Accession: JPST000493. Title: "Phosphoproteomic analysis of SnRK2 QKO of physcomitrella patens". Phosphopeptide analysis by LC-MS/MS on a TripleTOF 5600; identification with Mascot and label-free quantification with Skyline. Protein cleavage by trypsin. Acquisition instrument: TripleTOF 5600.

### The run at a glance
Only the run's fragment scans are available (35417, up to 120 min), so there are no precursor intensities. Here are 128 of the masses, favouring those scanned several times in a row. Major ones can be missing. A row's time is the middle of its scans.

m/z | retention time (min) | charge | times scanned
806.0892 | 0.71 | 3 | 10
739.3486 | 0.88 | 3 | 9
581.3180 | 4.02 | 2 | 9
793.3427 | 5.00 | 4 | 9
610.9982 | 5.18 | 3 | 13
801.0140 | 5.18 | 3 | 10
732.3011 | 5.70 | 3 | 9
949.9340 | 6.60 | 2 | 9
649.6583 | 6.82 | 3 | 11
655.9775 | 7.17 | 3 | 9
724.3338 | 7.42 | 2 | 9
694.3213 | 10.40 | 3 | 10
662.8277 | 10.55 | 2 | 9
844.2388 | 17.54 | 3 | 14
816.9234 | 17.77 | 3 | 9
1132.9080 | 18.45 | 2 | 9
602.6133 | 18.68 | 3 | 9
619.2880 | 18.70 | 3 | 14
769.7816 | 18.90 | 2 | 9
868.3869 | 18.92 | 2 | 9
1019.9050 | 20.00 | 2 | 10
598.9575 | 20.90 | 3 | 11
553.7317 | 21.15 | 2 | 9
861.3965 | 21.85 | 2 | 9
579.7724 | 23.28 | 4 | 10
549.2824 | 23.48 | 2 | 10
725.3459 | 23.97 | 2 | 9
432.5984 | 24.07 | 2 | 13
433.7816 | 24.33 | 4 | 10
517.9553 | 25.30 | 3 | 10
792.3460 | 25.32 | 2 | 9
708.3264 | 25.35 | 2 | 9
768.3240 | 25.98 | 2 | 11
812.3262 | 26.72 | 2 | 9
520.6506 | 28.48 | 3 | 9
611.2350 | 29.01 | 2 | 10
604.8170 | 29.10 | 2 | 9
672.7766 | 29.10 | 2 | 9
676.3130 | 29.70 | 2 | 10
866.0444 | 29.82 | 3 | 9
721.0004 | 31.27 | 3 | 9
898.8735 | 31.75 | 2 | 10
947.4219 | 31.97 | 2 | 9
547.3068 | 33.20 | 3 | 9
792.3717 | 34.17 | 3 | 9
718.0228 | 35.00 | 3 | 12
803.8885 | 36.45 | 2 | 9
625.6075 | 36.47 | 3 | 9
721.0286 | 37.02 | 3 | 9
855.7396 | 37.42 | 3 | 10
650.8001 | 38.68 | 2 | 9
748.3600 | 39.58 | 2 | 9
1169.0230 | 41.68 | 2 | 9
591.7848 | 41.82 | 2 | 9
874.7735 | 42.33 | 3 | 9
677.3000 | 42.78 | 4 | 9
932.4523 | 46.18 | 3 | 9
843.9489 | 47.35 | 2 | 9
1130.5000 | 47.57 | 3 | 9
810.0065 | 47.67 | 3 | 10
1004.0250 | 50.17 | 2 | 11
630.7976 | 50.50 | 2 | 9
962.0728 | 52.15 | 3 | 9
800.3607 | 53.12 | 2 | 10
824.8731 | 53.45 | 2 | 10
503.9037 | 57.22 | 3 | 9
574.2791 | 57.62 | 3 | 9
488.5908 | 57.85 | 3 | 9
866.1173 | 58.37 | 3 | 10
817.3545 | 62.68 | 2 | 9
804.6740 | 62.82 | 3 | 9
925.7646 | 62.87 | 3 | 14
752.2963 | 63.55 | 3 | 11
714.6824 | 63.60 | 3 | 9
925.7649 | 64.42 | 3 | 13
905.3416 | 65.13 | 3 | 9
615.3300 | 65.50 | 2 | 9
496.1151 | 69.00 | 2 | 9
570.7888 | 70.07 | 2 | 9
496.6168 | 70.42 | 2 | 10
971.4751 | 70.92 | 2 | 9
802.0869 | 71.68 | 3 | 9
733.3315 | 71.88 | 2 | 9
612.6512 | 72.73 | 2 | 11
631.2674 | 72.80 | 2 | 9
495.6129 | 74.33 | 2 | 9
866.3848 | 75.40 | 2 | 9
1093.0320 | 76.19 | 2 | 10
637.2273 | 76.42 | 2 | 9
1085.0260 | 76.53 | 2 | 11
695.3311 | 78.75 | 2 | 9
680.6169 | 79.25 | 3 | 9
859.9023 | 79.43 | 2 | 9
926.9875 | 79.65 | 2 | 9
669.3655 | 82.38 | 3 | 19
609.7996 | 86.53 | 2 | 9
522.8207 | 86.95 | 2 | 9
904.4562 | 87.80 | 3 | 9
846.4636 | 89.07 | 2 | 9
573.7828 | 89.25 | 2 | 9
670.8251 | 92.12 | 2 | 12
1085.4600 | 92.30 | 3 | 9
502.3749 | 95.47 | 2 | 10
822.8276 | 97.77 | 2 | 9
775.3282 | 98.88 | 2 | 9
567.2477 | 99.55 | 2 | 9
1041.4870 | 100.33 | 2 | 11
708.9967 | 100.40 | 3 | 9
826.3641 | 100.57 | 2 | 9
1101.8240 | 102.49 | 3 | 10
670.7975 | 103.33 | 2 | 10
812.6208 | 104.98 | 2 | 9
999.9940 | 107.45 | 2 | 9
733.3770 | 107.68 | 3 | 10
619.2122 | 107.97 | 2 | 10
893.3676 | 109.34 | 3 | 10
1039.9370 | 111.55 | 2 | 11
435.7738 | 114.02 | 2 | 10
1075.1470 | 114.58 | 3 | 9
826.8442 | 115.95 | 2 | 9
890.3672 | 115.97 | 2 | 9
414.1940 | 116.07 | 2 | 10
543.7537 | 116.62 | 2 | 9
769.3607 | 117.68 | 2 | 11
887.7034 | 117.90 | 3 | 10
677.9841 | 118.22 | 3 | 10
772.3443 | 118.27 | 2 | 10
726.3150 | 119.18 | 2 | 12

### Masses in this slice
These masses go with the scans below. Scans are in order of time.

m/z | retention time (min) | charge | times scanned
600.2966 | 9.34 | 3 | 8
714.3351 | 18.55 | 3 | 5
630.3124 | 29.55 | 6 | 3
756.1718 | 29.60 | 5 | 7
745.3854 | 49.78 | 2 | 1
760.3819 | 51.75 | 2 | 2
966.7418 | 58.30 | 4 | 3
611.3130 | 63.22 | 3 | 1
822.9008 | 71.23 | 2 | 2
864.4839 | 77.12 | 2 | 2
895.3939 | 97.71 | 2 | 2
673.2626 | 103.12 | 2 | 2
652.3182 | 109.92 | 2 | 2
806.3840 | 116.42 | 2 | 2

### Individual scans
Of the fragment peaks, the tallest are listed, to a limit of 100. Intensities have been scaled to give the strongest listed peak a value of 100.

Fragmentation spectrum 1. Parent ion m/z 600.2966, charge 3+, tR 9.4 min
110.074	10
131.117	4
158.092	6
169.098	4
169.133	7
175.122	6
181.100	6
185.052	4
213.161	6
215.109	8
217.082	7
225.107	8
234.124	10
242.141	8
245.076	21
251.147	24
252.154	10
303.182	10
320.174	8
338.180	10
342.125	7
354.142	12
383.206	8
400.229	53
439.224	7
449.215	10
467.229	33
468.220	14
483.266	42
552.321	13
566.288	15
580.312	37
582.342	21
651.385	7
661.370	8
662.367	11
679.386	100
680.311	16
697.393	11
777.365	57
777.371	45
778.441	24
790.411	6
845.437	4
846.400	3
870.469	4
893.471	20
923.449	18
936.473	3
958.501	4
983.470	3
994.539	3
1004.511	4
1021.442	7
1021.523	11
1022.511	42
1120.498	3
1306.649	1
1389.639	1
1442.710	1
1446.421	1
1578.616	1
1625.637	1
Peak labels: 175.122 y1; 303.182 y3; 400.229 y4; 680.311 y6; 777.365 y7; 1021.442 y9; 1120.498 y10; 251.147 b2; 338.180 b3; 467.229 b4; 580.312 b5; 679.386 b6; 778.441 b7; 893.471 b8; 1022.511 b9; 158.092 y1-NH3; 383.206 y4-NH3; 483.266 y5-H3PO4; 242.141 y5-H3PO4 2+; 582.342 y6-H3PO4; 923.449 y9-H3PO4; 320.174 b3-H2O; 449.215 b4-H2O; 225.107 b4-H2O 2+; 661.370 b6-H2O; 1004.511 b9-H2O; 651.385 a6; 169.098 int. PA; 213.161 int. IV; 217.082 int. SE; 245.076 int. DE; 354.142 int. HSE
Candidate sequences:
  IHSEIVVDEPVT(ph)PAGR	0.99

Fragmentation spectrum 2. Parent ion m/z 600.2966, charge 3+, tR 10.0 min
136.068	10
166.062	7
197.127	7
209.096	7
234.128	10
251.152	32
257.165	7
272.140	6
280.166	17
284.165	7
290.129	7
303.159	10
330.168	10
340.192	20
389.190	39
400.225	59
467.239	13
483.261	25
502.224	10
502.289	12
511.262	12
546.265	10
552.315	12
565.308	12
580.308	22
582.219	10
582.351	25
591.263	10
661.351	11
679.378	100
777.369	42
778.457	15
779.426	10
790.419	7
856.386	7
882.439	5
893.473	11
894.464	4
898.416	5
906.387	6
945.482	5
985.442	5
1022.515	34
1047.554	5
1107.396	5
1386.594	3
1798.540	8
Same precursor as scan 1. The peaks in common include that scan's b2, b5, b6, b7, b8, b9, y4 and y7.
Peak labels: 400.225 y4; 777.369 y7; 389.190 y7 2+; 251.152 b2; 580.308 b5; 679.378 b6; 340.192 b6 2+; 778.457 b7; 893.473 b8; 1022.515 b9; 483.261 y5-H3PO4; 502.224 y9-H2O 2+; 552.315 a5; 197.127 int. PV; 330.168 int. SEI
Candidate sequences:
  IHSEIVVDEPVT(ph)PAGR	0.99

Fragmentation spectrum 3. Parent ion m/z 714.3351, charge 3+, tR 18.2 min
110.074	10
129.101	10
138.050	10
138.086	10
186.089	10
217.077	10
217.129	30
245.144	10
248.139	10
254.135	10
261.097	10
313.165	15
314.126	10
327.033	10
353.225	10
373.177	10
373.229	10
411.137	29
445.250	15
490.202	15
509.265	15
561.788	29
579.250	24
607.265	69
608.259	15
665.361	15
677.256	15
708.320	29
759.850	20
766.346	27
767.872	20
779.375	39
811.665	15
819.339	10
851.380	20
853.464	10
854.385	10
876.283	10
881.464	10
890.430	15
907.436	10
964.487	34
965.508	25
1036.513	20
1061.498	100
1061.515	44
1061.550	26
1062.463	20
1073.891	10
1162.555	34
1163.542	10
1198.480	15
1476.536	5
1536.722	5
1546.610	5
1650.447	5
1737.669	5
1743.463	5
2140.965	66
Peak labels: 445.250 y4; 779.375 y7; 907.436 y8; 1061.515 y10; 1162.555 y11; 767.872 y14 2+; 411.137 b3; 607.265 b5; 851.380 b7; 313.165 b3-H3PO4; 881.464 b8-H3PO4; 1062.463 b9-H2O; 708.320 p-H2O 3+
Candidate sequences:
  SRS(ph)PVPFQTPGQGNYGVNR	0.70
  S(ph)RSPVPFQTPGQGNYGVNR	0.20
The site of the modification is ambiguous.

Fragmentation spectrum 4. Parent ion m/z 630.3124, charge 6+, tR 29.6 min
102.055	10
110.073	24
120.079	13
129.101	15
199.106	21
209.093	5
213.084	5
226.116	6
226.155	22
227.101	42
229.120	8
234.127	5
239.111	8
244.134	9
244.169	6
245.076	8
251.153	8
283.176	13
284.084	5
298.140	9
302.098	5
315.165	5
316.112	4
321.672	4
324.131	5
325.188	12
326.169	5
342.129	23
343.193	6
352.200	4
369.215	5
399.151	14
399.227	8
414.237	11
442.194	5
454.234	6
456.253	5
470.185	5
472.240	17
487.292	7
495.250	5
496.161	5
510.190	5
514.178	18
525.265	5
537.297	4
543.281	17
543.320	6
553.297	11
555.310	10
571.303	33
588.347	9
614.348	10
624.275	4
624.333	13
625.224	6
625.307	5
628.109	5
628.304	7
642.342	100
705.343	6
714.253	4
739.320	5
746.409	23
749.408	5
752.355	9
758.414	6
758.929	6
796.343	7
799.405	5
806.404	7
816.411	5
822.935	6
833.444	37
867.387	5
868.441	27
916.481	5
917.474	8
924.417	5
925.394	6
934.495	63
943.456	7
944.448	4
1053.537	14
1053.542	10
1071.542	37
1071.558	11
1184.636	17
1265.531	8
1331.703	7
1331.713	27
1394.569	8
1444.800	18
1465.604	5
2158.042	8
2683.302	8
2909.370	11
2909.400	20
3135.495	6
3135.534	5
Peak labels: 244.169 y2; 487.292 y4; 588.347 y5; 746.409 y7; 833.444 y8; 934.495 y9; 1071.558 y10; 1184.636 y11; 1331.703 y12; 1444.800 y13; 758.414 y14 2+; 822.935 y15 2+; 2158.042 y20; 2683.302 y26; 2909.400 y28; 3135.495 y30; 244.134 b2; 343.193 b3; 472.240 b4; 571.303 b5; 642.342 b6; 321.672 b6 2+; 868.441 b8; 129.101 y1-H2O; 226.155 y2-H2O; 816.411 y8-NH3; 916.481 y9-H2O; 917.474 y9-NH3; 1053.542 y10-H2O; 749.408 y14-H2O 2+; 226.116 b2-H2O; 227.101 b2-NH3; 325.188 b3-H2O; 326.169 b3-NH3; 454.234 b4-H2O; 553.297 b5-H2O; 624.333 b6-H2O; 625.307 b6-NH3; 614.348 a6; 229.120 int. VE; 239.111 int. HT; 245.076 int. ED; 283.176 int. GPK; 298.140 int. APE; 302.098 int. EDG; 316.112 int. DEA; 342.129 int. PED; 352.200 int. LHT; 399.151 int. PEDG; 470.185 int. PEDGA; 514.178 int. PDEGD; 102.055 imm. E; 110.073 imm. H; 120.079 imm. F
Candidate sequences:
  DKVEVAPEPEDGAGPKPDEGDEALFLHTSGTTSRPK	0.99

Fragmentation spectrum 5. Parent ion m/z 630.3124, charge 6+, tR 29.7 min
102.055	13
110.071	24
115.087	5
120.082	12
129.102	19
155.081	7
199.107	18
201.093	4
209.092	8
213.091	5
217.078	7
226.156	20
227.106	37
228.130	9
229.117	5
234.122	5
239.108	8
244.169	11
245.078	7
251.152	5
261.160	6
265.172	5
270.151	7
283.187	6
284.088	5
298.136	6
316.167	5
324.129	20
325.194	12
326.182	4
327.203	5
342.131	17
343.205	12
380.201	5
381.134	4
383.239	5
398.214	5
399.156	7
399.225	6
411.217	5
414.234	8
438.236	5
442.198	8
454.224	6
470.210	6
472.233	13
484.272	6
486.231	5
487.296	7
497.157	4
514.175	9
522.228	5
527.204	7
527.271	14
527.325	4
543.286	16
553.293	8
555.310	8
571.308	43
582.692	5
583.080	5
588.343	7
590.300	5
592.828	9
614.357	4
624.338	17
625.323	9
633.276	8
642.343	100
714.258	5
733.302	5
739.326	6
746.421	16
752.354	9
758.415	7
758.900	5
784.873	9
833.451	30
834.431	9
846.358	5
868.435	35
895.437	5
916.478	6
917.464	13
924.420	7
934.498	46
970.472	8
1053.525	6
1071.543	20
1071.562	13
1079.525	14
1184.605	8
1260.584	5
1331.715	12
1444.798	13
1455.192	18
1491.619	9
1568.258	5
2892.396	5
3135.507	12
Same precursor as scan 4 and at about the same time. Shared peaks include that scan's y7, y8, y9, y10, y12, y13, y14 2+ and y30.
Peak labels: 244.169 y2; 487.296 y4; 588.343 y5; 746.421 y7; 833.451 y8; 934.498 y9; 1071.562 y10; 592.828 y11 2+; 1331.715 y12; 1444.798 y13; 758.415 y14 2+; 1079.525 y20 2+; 1455.192 y28 2+; 970.472 y28 3+; 3135.507 y30; 1568.258 y30 2+; 472.233 b4; 571.308 b5; 642.343 b6; 868.435 b8; 129.102 y1-H2O; 226.156 y2-H2O; 383.239 y3-NH3; 916.478 y9-H2O; 917.464 y9-NH3; 1053.525 y10-H2O; 527.271 y10-H2O 2+; 2892.396 y28-NH3; 227.106 b2-NH3; 454.224 b4-H2O; 553.293 b5-H2O; 624.338 b6-H2O; 625.323 b6-NH3; 614.357 a6; 155.081 int. GP; 229.117 int. VE; 245.078 int. ED; 251.152 int. LH; 261.160 int. LF; 342.131 int. PED; 399.225 int. VEVA; 438.236 int. PKPD; 102.055 imm. E; 110.071 imm. H; 120.082 imm. F
Candidate sequences:
  DKVEVAPEPEDGAGPKPDEGDEALFLHTSGTTSRPK	0.90

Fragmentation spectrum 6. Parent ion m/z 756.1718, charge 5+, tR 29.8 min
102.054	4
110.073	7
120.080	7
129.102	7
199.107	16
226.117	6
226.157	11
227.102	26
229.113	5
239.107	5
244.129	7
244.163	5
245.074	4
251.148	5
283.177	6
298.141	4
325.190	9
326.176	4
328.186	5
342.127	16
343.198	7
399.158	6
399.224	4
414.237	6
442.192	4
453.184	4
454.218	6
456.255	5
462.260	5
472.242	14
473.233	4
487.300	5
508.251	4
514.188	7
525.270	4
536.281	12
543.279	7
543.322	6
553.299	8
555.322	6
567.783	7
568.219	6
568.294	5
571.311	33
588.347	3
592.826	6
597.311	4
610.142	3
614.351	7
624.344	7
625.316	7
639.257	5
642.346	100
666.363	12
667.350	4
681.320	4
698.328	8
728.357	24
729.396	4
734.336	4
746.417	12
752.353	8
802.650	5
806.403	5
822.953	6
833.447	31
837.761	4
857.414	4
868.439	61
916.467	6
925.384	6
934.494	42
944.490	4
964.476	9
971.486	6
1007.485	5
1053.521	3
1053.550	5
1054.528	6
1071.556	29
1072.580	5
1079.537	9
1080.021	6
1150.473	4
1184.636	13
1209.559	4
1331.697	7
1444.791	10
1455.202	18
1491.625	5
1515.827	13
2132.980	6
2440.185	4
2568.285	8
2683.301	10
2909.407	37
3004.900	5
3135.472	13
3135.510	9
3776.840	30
The same neutral mass as scan 4, in a different charge state and at about the same time. Shared peaks include that scan's y10, y11, y12, y13, y15 2+, y26, y28 and y30.
Peak labels: 244.163 y2; 487.300 y4; 588.347 y5; 746.417 y7; 833.447 y8; 934.494 y9; 1071.556 y10; 536.281 y10 2+; 1184.636 y11; 592.826 y11 2+; 1331.697 y12; 666.363 y12 2+; 1444.791 y13; 1515.827 y14; 822.953 y15 2+; 1079.537 y20 2+; 2440.185 y23; 837.761 y24 3+; 2568.285 y25; 2683.301 y26; 2909.407 y28; 1455.202 y28 2+; 3135.472 y30; 244.129 b2; 343.198 b3; 472.242 b4; 571.311 b5; 642.346 b6; 868.439 b8; 1209.559 b11; 2132.980 b21; 129.102 y1-H2O; 226.157 y2-H2O; 729.396 y7-NH3; 1053.550 y10-H2O; 1054.528 y10-NH3; 964.476 y18-H2O 2+; 226.117 b2-H2O; 227.102 b2-NH3; 325.190 b3-H2O; 326.176 b3-NH3; 553.299 b5-H2O; 624.344 b6-H2O; 625.316 b6-NH3; 614.351 a6; 3776.840 p; 283.177 int. GPK; 298.141 int. APE; 328.186 int. VEV; 342.127 int. PED; 399.224 int. VEVA; 102.054 imm. E; 110.073 imm. H; 120.080 imm. F
Candidate sequences:
  DKVEVAPEPEDGAGPKPDEGDEALFLHTSGTTSRPK	0.99

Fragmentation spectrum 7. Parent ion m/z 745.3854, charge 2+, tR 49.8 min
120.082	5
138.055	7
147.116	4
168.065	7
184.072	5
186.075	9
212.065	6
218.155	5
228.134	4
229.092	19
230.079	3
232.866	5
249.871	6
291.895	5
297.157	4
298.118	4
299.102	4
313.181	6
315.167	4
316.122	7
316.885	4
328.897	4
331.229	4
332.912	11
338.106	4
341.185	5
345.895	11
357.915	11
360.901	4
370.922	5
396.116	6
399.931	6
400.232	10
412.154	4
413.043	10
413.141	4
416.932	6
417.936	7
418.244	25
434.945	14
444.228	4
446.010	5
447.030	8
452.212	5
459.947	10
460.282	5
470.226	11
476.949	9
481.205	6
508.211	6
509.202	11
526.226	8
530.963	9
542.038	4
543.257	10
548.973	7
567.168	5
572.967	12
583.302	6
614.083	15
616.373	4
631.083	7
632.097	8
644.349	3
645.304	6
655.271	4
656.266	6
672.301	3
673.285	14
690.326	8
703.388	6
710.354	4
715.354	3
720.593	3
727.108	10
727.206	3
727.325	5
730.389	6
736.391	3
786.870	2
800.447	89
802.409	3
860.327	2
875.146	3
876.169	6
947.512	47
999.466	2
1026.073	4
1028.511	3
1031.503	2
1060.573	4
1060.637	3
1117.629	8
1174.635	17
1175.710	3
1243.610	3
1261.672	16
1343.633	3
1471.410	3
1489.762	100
Peak labels: 147.116 y1; 331.229 y3; 460.282 y4; 616.373 y6; 703.388 y7; 800.447 y8; 947.512 y9; 1117.629 y11; 1174.635 y12; 1261.672 y13; 229.092 b2; 316.122 b3; 543.257 b6; 690.326 b7; 1343.633 b14; 212.065 b2-NH3; 298.118 b3-H2O; 299.102 b3-NH3; 412.154 b5-H2O; 413.141 b5-NH3; 526.226 b6-NH3; 672.301 b7-H2O; 673.285 b7-NH3; 736.391 p-H2O 2+; 1489.762 p; 228.134 int. GGL; 315.167 int. SGGL; 583.302 int. PSGVEI; 120.082 imm. F
Candidate sequences:
  NNSGGLFPSGVEIAK	0.99

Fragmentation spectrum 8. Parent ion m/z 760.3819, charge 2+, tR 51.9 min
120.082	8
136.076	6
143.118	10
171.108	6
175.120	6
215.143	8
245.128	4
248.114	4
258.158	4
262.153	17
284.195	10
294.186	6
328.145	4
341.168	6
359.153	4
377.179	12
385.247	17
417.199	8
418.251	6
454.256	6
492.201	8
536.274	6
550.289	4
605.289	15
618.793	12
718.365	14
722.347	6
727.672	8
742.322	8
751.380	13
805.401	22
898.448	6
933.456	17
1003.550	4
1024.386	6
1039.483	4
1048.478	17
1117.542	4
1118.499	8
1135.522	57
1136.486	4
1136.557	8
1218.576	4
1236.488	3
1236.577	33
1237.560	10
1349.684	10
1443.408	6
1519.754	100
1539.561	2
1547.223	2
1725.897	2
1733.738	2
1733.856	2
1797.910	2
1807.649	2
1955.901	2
Peak labels: 175.120 y1; 262.153 y2; 377.179 y3; 492.201 y4; 605.289 y5; 718.365 y6; 805.401 y7; 933.456 y8; 1048.478 y9; 1135.522 y10; 1236.577 y11; 618.793 y11 2+; 284.195 b3; 385.247 b4; 245.128 y2-NH3; 1118.499 y10-NH3; 1218.576 y11-H2O; 898.448 b9-NH3; 143.118 a2; 751.380 p-H2O 2+; 1519.754 p; 417.199 int. LTSD
Candidate sequences:
  GLLTSDQSLLDDSR	0.99

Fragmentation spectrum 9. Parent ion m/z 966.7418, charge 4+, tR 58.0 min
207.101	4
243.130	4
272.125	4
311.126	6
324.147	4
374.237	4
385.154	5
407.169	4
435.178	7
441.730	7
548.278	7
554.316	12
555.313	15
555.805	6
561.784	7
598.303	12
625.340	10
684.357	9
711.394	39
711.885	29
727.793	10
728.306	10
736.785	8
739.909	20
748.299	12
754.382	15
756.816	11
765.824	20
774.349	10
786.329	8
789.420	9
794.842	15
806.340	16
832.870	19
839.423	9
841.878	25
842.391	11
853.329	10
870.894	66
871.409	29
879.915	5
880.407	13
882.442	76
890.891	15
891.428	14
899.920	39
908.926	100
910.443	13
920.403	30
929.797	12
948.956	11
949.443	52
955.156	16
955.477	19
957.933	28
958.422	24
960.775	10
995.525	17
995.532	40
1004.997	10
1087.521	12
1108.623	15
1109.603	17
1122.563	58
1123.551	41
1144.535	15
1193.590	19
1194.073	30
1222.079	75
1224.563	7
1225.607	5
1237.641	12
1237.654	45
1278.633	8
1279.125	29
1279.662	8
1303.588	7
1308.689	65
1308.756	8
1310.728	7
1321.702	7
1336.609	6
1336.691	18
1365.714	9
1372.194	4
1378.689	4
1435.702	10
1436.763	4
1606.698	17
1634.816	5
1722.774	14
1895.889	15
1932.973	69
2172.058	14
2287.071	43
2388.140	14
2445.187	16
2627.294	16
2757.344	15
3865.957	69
Peak labels: 374.237 y3; 625.340 y5; 839.423 y7; 1122.563 y10; 561.784 y10 2+; 1336.691 y12; 1895.889 y17; 1004.997 y18 2+; 2172.058 y19; 2287.071 y20; 1193.590 y21 2+; 1222.079 y22 2+; 1278.633 y23 2+; 2627.294 y24; 1378.689 y25 2+; 554.316 b5; 754.382 b7; 882.442 b8; 441.730 b8 2+; 995.532 b9; 1108.623 b10; 1237.654 b11; 1308.689 b12; 711.394 b13 2+; 739.909 b14 2+; 1634.816 y15-NH3; 272.125 int. GVD
Candidate sequences:
  IGHFVEAQILEAIGVDYIDESEVLTPADDVNHINK	0.99

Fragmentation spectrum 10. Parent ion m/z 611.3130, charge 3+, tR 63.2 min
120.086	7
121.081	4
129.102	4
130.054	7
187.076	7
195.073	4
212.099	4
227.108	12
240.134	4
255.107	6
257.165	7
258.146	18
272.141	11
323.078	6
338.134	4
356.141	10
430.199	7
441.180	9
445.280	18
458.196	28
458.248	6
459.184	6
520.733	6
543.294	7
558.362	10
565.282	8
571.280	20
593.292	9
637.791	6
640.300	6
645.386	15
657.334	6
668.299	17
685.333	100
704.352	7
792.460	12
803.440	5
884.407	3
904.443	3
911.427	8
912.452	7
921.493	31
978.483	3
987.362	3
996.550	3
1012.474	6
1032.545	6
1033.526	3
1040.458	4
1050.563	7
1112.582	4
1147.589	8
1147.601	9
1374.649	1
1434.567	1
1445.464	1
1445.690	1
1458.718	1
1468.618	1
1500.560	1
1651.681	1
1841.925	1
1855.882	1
Peak labels: 445.280 y4; 558.362 y5; 645.386 y6; 792.460 y7; 921.493 y8; 1050.563 y9; 1147.601 y10; 458.196 b4; 571.280 b5; 685.333 b6; 911.427 b8; 1040.458 b9; 520.733 b9 2+; 637.791 b11 2+; 129.102 y1-H2O; 258.146 y2-NH3; 1032.545 y9-H2O; 1033.526 y9-NH3; 255.107 b2-NH3; 441.180 b4-NH3; 668.299 b6-NH3; 657.334 a6; 1012.474 a9
Candidate sequences:
  DRGELNPEEFSIGLQK	0.99

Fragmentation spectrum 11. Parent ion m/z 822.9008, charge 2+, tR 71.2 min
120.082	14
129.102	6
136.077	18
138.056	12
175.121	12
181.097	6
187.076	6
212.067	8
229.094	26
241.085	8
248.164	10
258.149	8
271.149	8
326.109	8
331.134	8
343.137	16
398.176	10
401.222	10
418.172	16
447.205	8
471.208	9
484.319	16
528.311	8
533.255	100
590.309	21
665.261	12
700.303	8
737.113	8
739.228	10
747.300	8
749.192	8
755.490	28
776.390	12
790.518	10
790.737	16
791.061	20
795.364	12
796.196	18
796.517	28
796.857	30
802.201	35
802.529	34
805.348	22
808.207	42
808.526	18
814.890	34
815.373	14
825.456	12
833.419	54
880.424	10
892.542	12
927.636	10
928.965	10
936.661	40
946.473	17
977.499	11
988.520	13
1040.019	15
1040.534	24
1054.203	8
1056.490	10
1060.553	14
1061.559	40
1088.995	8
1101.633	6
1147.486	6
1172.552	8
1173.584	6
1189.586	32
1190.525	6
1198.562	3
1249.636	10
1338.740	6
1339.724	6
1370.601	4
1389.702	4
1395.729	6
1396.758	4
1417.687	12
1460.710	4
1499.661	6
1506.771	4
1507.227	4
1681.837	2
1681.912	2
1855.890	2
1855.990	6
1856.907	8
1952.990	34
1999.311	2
Peak labels: 248.164 y2; 590.309 y5; 776.390 y6; 833.419 y7; 1060.553 y9; 1189.586 y10; 229.094 b2; 343.137 b3; 129.102 y1-H2O; 1172.552 y10-NH3; 212.067 b2-NH3; 326.109 b3-NH3; 795.364 b7-NH3
Candidate sequences:
  NNNLENLGWNDLTK	0.99

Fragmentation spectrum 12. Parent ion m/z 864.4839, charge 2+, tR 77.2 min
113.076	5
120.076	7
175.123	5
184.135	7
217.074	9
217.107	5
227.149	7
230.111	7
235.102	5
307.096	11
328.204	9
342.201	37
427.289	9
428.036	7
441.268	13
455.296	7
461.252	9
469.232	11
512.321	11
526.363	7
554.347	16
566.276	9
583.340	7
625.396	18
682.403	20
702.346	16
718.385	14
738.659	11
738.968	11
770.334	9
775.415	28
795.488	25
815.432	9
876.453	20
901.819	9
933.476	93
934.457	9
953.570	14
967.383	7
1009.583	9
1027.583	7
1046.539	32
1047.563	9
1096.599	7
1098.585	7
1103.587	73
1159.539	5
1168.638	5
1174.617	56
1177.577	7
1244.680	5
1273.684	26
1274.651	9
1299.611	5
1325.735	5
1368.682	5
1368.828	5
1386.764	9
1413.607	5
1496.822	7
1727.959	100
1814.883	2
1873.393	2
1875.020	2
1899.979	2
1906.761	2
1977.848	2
Peak labels: 461.252 y5; 718.385 y8; 775.415 y9; 876.453 y10; 933.476 y11; 1046.539 y12; 1103.587 y13; 1174.617 y14; 1273.684 y15; 1386.764 y16; 342.201 b3; 554.347 b5; 625.396 b6; 682.403 b7; 795.488 b8; 953.570 b10; 1168.638 b13; 1496.822 b17; 526.363 a5; 1727.959 p; 441.268 int. DILV
Candidate sequences:
  IDILVAGIGTGGTVTGAGR	0.98

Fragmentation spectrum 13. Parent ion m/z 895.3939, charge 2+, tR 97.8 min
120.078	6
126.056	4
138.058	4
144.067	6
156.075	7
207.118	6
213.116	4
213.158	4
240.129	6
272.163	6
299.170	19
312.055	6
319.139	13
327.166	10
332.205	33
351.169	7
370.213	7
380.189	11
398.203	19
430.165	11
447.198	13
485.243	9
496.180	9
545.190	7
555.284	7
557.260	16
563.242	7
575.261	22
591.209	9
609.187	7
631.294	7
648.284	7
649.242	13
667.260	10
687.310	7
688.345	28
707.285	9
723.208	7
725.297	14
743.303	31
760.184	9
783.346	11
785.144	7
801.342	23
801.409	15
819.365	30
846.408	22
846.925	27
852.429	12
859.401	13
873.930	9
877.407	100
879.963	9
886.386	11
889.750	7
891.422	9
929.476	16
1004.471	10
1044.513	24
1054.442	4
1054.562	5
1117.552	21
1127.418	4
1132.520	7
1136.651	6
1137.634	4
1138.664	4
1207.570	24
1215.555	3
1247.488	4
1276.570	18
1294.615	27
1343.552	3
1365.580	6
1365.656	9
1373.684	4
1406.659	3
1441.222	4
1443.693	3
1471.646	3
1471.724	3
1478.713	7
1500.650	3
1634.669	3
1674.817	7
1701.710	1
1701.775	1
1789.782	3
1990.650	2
Peak labels: 156.075 y1; 319.139 y2; 447.198 y3; 575.261 y4; 688.345 y5; 801.409 y6; 929.476 y7; 1044.513 y8; 1207.570 y9; 1294.615 y10; 1365.656 y11; 1478.713 y12; 312.055 b3; 496.180 b5; 1471.646 b13; 430.165 y3-NH3; 327.166 b4-H3PO4; 398.203 b5-H3PO4; 485.243 b6-H3PO4; 1004.471 b10-H3PO4; 1117.552 b11-H3PO4; 1373.684 b13-H3PO4; 846.408 p-H3PO4 2+; 886.386 p-H2O 2+; 1789.782 p
Candidate sequences:
  S(ph)GSLASYDQLLQQYH	0.50
  SGS(ph)LASYDQLLQQYH	0.45
The site of the modification is ambiguous.

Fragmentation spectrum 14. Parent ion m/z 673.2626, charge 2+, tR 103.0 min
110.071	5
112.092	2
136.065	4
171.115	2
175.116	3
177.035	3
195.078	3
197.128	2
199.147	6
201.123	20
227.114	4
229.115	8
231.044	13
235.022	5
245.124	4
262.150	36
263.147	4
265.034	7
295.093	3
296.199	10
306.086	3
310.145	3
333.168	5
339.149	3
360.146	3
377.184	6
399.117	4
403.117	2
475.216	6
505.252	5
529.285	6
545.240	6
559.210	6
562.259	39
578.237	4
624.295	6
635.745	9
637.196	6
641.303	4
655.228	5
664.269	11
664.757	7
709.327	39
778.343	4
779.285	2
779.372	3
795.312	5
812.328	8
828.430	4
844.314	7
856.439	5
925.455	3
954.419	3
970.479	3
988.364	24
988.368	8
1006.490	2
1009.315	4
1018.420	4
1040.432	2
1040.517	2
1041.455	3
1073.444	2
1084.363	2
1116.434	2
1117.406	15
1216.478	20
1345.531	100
Peak labels: 175.116 y1; 262.150 y2; 377.184 y3; 562.259 y5; 709.327 y6; 1117.406 y7; 559.210 y7 2+; 229.115 b2; 637.196 b3; 1084.363 b7; 245.124 y2-NH3; 360.146 y3-NH3; 545.240 y5-NH3; 201.123 a2; 664.757 p-NH3 2+
Candidate sequences:
  DIC(gsh)FGQDSR	0.90

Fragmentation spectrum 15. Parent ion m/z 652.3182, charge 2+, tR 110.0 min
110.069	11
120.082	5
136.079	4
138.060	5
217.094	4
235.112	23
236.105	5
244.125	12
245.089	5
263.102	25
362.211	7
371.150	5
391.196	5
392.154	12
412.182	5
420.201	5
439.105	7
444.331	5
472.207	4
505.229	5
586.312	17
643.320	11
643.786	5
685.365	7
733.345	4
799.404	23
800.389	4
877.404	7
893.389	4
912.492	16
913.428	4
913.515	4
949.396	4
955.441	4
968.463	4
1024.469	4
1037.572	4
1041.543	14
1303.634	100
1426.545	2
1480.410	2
Peak labels: 685.365 y6; 799.404 y7; 912.492 y8; 1041.543 y9; 263.102 b2; 505.229 b4; 391.196 y7-H2O 2+; 245.089 b2-H2O; 235.112 a2; 643.320 p-H2O 2+; 1303.634 p; 110.069 imm. H; 120.082 imm. F
Candidate sequences:
  DFELNVSHSQK	0.75

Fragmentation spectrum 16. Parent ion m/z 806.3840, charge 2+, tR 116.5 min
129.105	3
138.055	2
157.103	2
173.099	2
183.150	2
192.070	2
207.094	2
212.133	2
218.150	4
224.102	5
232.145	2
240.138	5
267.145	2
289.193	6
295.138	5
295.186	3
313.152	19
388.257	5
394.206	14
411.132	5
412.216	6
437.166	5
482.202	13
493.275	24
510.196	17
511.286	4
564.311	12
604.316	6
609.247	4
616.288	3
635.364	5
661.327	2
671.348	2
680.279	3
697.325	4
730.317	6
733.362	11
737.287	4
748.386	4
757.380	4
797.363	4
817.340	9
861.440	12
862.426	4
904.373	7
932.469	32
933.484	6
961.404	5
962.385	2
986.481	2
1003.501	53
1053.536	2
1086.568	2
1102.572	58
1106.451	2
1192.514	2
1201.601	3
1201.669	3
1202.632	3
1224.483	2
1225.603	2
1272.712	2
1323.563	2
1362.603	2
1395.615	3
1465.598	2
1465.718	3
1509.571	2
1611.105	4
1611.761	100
Peak labels: 218.150 y2; 289.193 y3; 388.257 y4; 733.362 y7; 861.440 y8; 932.469 y9; 1003.501 y10; 1102.572 y11; 411.132 b4; 510.196 b5; 1323.563 b13; 986.481 y10-NH3; 671.348 y14-H3PO4 2+; 313.152 b4-H3PO4; 412.216 b5-H3PO4; 511.286 b6-H3PO4; 1225.603 b13-H3PO4; 482.202 a5; 1611.761 p
Candidate sequences:
  ATS(ph)AVVAAQESEVAAK	0.90
  AT(ph)SAVVAAQESEVAAK	0.10
The site of the modification is ambiguous.

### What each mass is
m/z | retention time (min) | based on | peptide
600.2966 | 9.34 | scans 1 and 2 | IHSEIVVDEPVT(ph)PAGR
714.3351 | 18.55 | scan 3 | SRS(ph)PVPFQTPGQGNYGVNR (site uncertain)
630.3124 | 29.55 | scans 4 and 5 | DKVEVAPEPEDGAGPKPDEGDEALFLHTSGTTSRPK
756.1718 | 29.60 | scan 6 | DKVEVAPEPEDGAGPKPDEGDEALFLHTSGTTSRPK
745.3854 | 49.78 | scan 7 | NNSGGLFPSGVEIAK
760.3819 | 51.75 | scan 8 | GLLTSDQSLLDDSR
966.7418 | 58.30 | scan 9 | IGHFVEAQILEAIGVDYIDESEVLTPADDVNHINK
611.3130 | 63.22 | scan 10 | DRGELNPEEFSIGLQK
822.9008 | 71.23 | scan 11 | NNNLENLGWNDLTK
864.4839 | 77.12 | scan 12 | IDILVAGIGTGGTVTGAGR
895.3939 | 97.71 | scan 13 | S(ph)GSLASYDQLLQQYH (site uncertain)
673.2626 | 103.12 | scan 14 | DIC(gsh)FGQDSR
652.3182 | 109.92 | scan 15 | DFELNVSHSQK (uncertain)
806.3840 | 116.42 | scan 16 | ATS(ph)AVVAAQESEVAAK (site uncertain)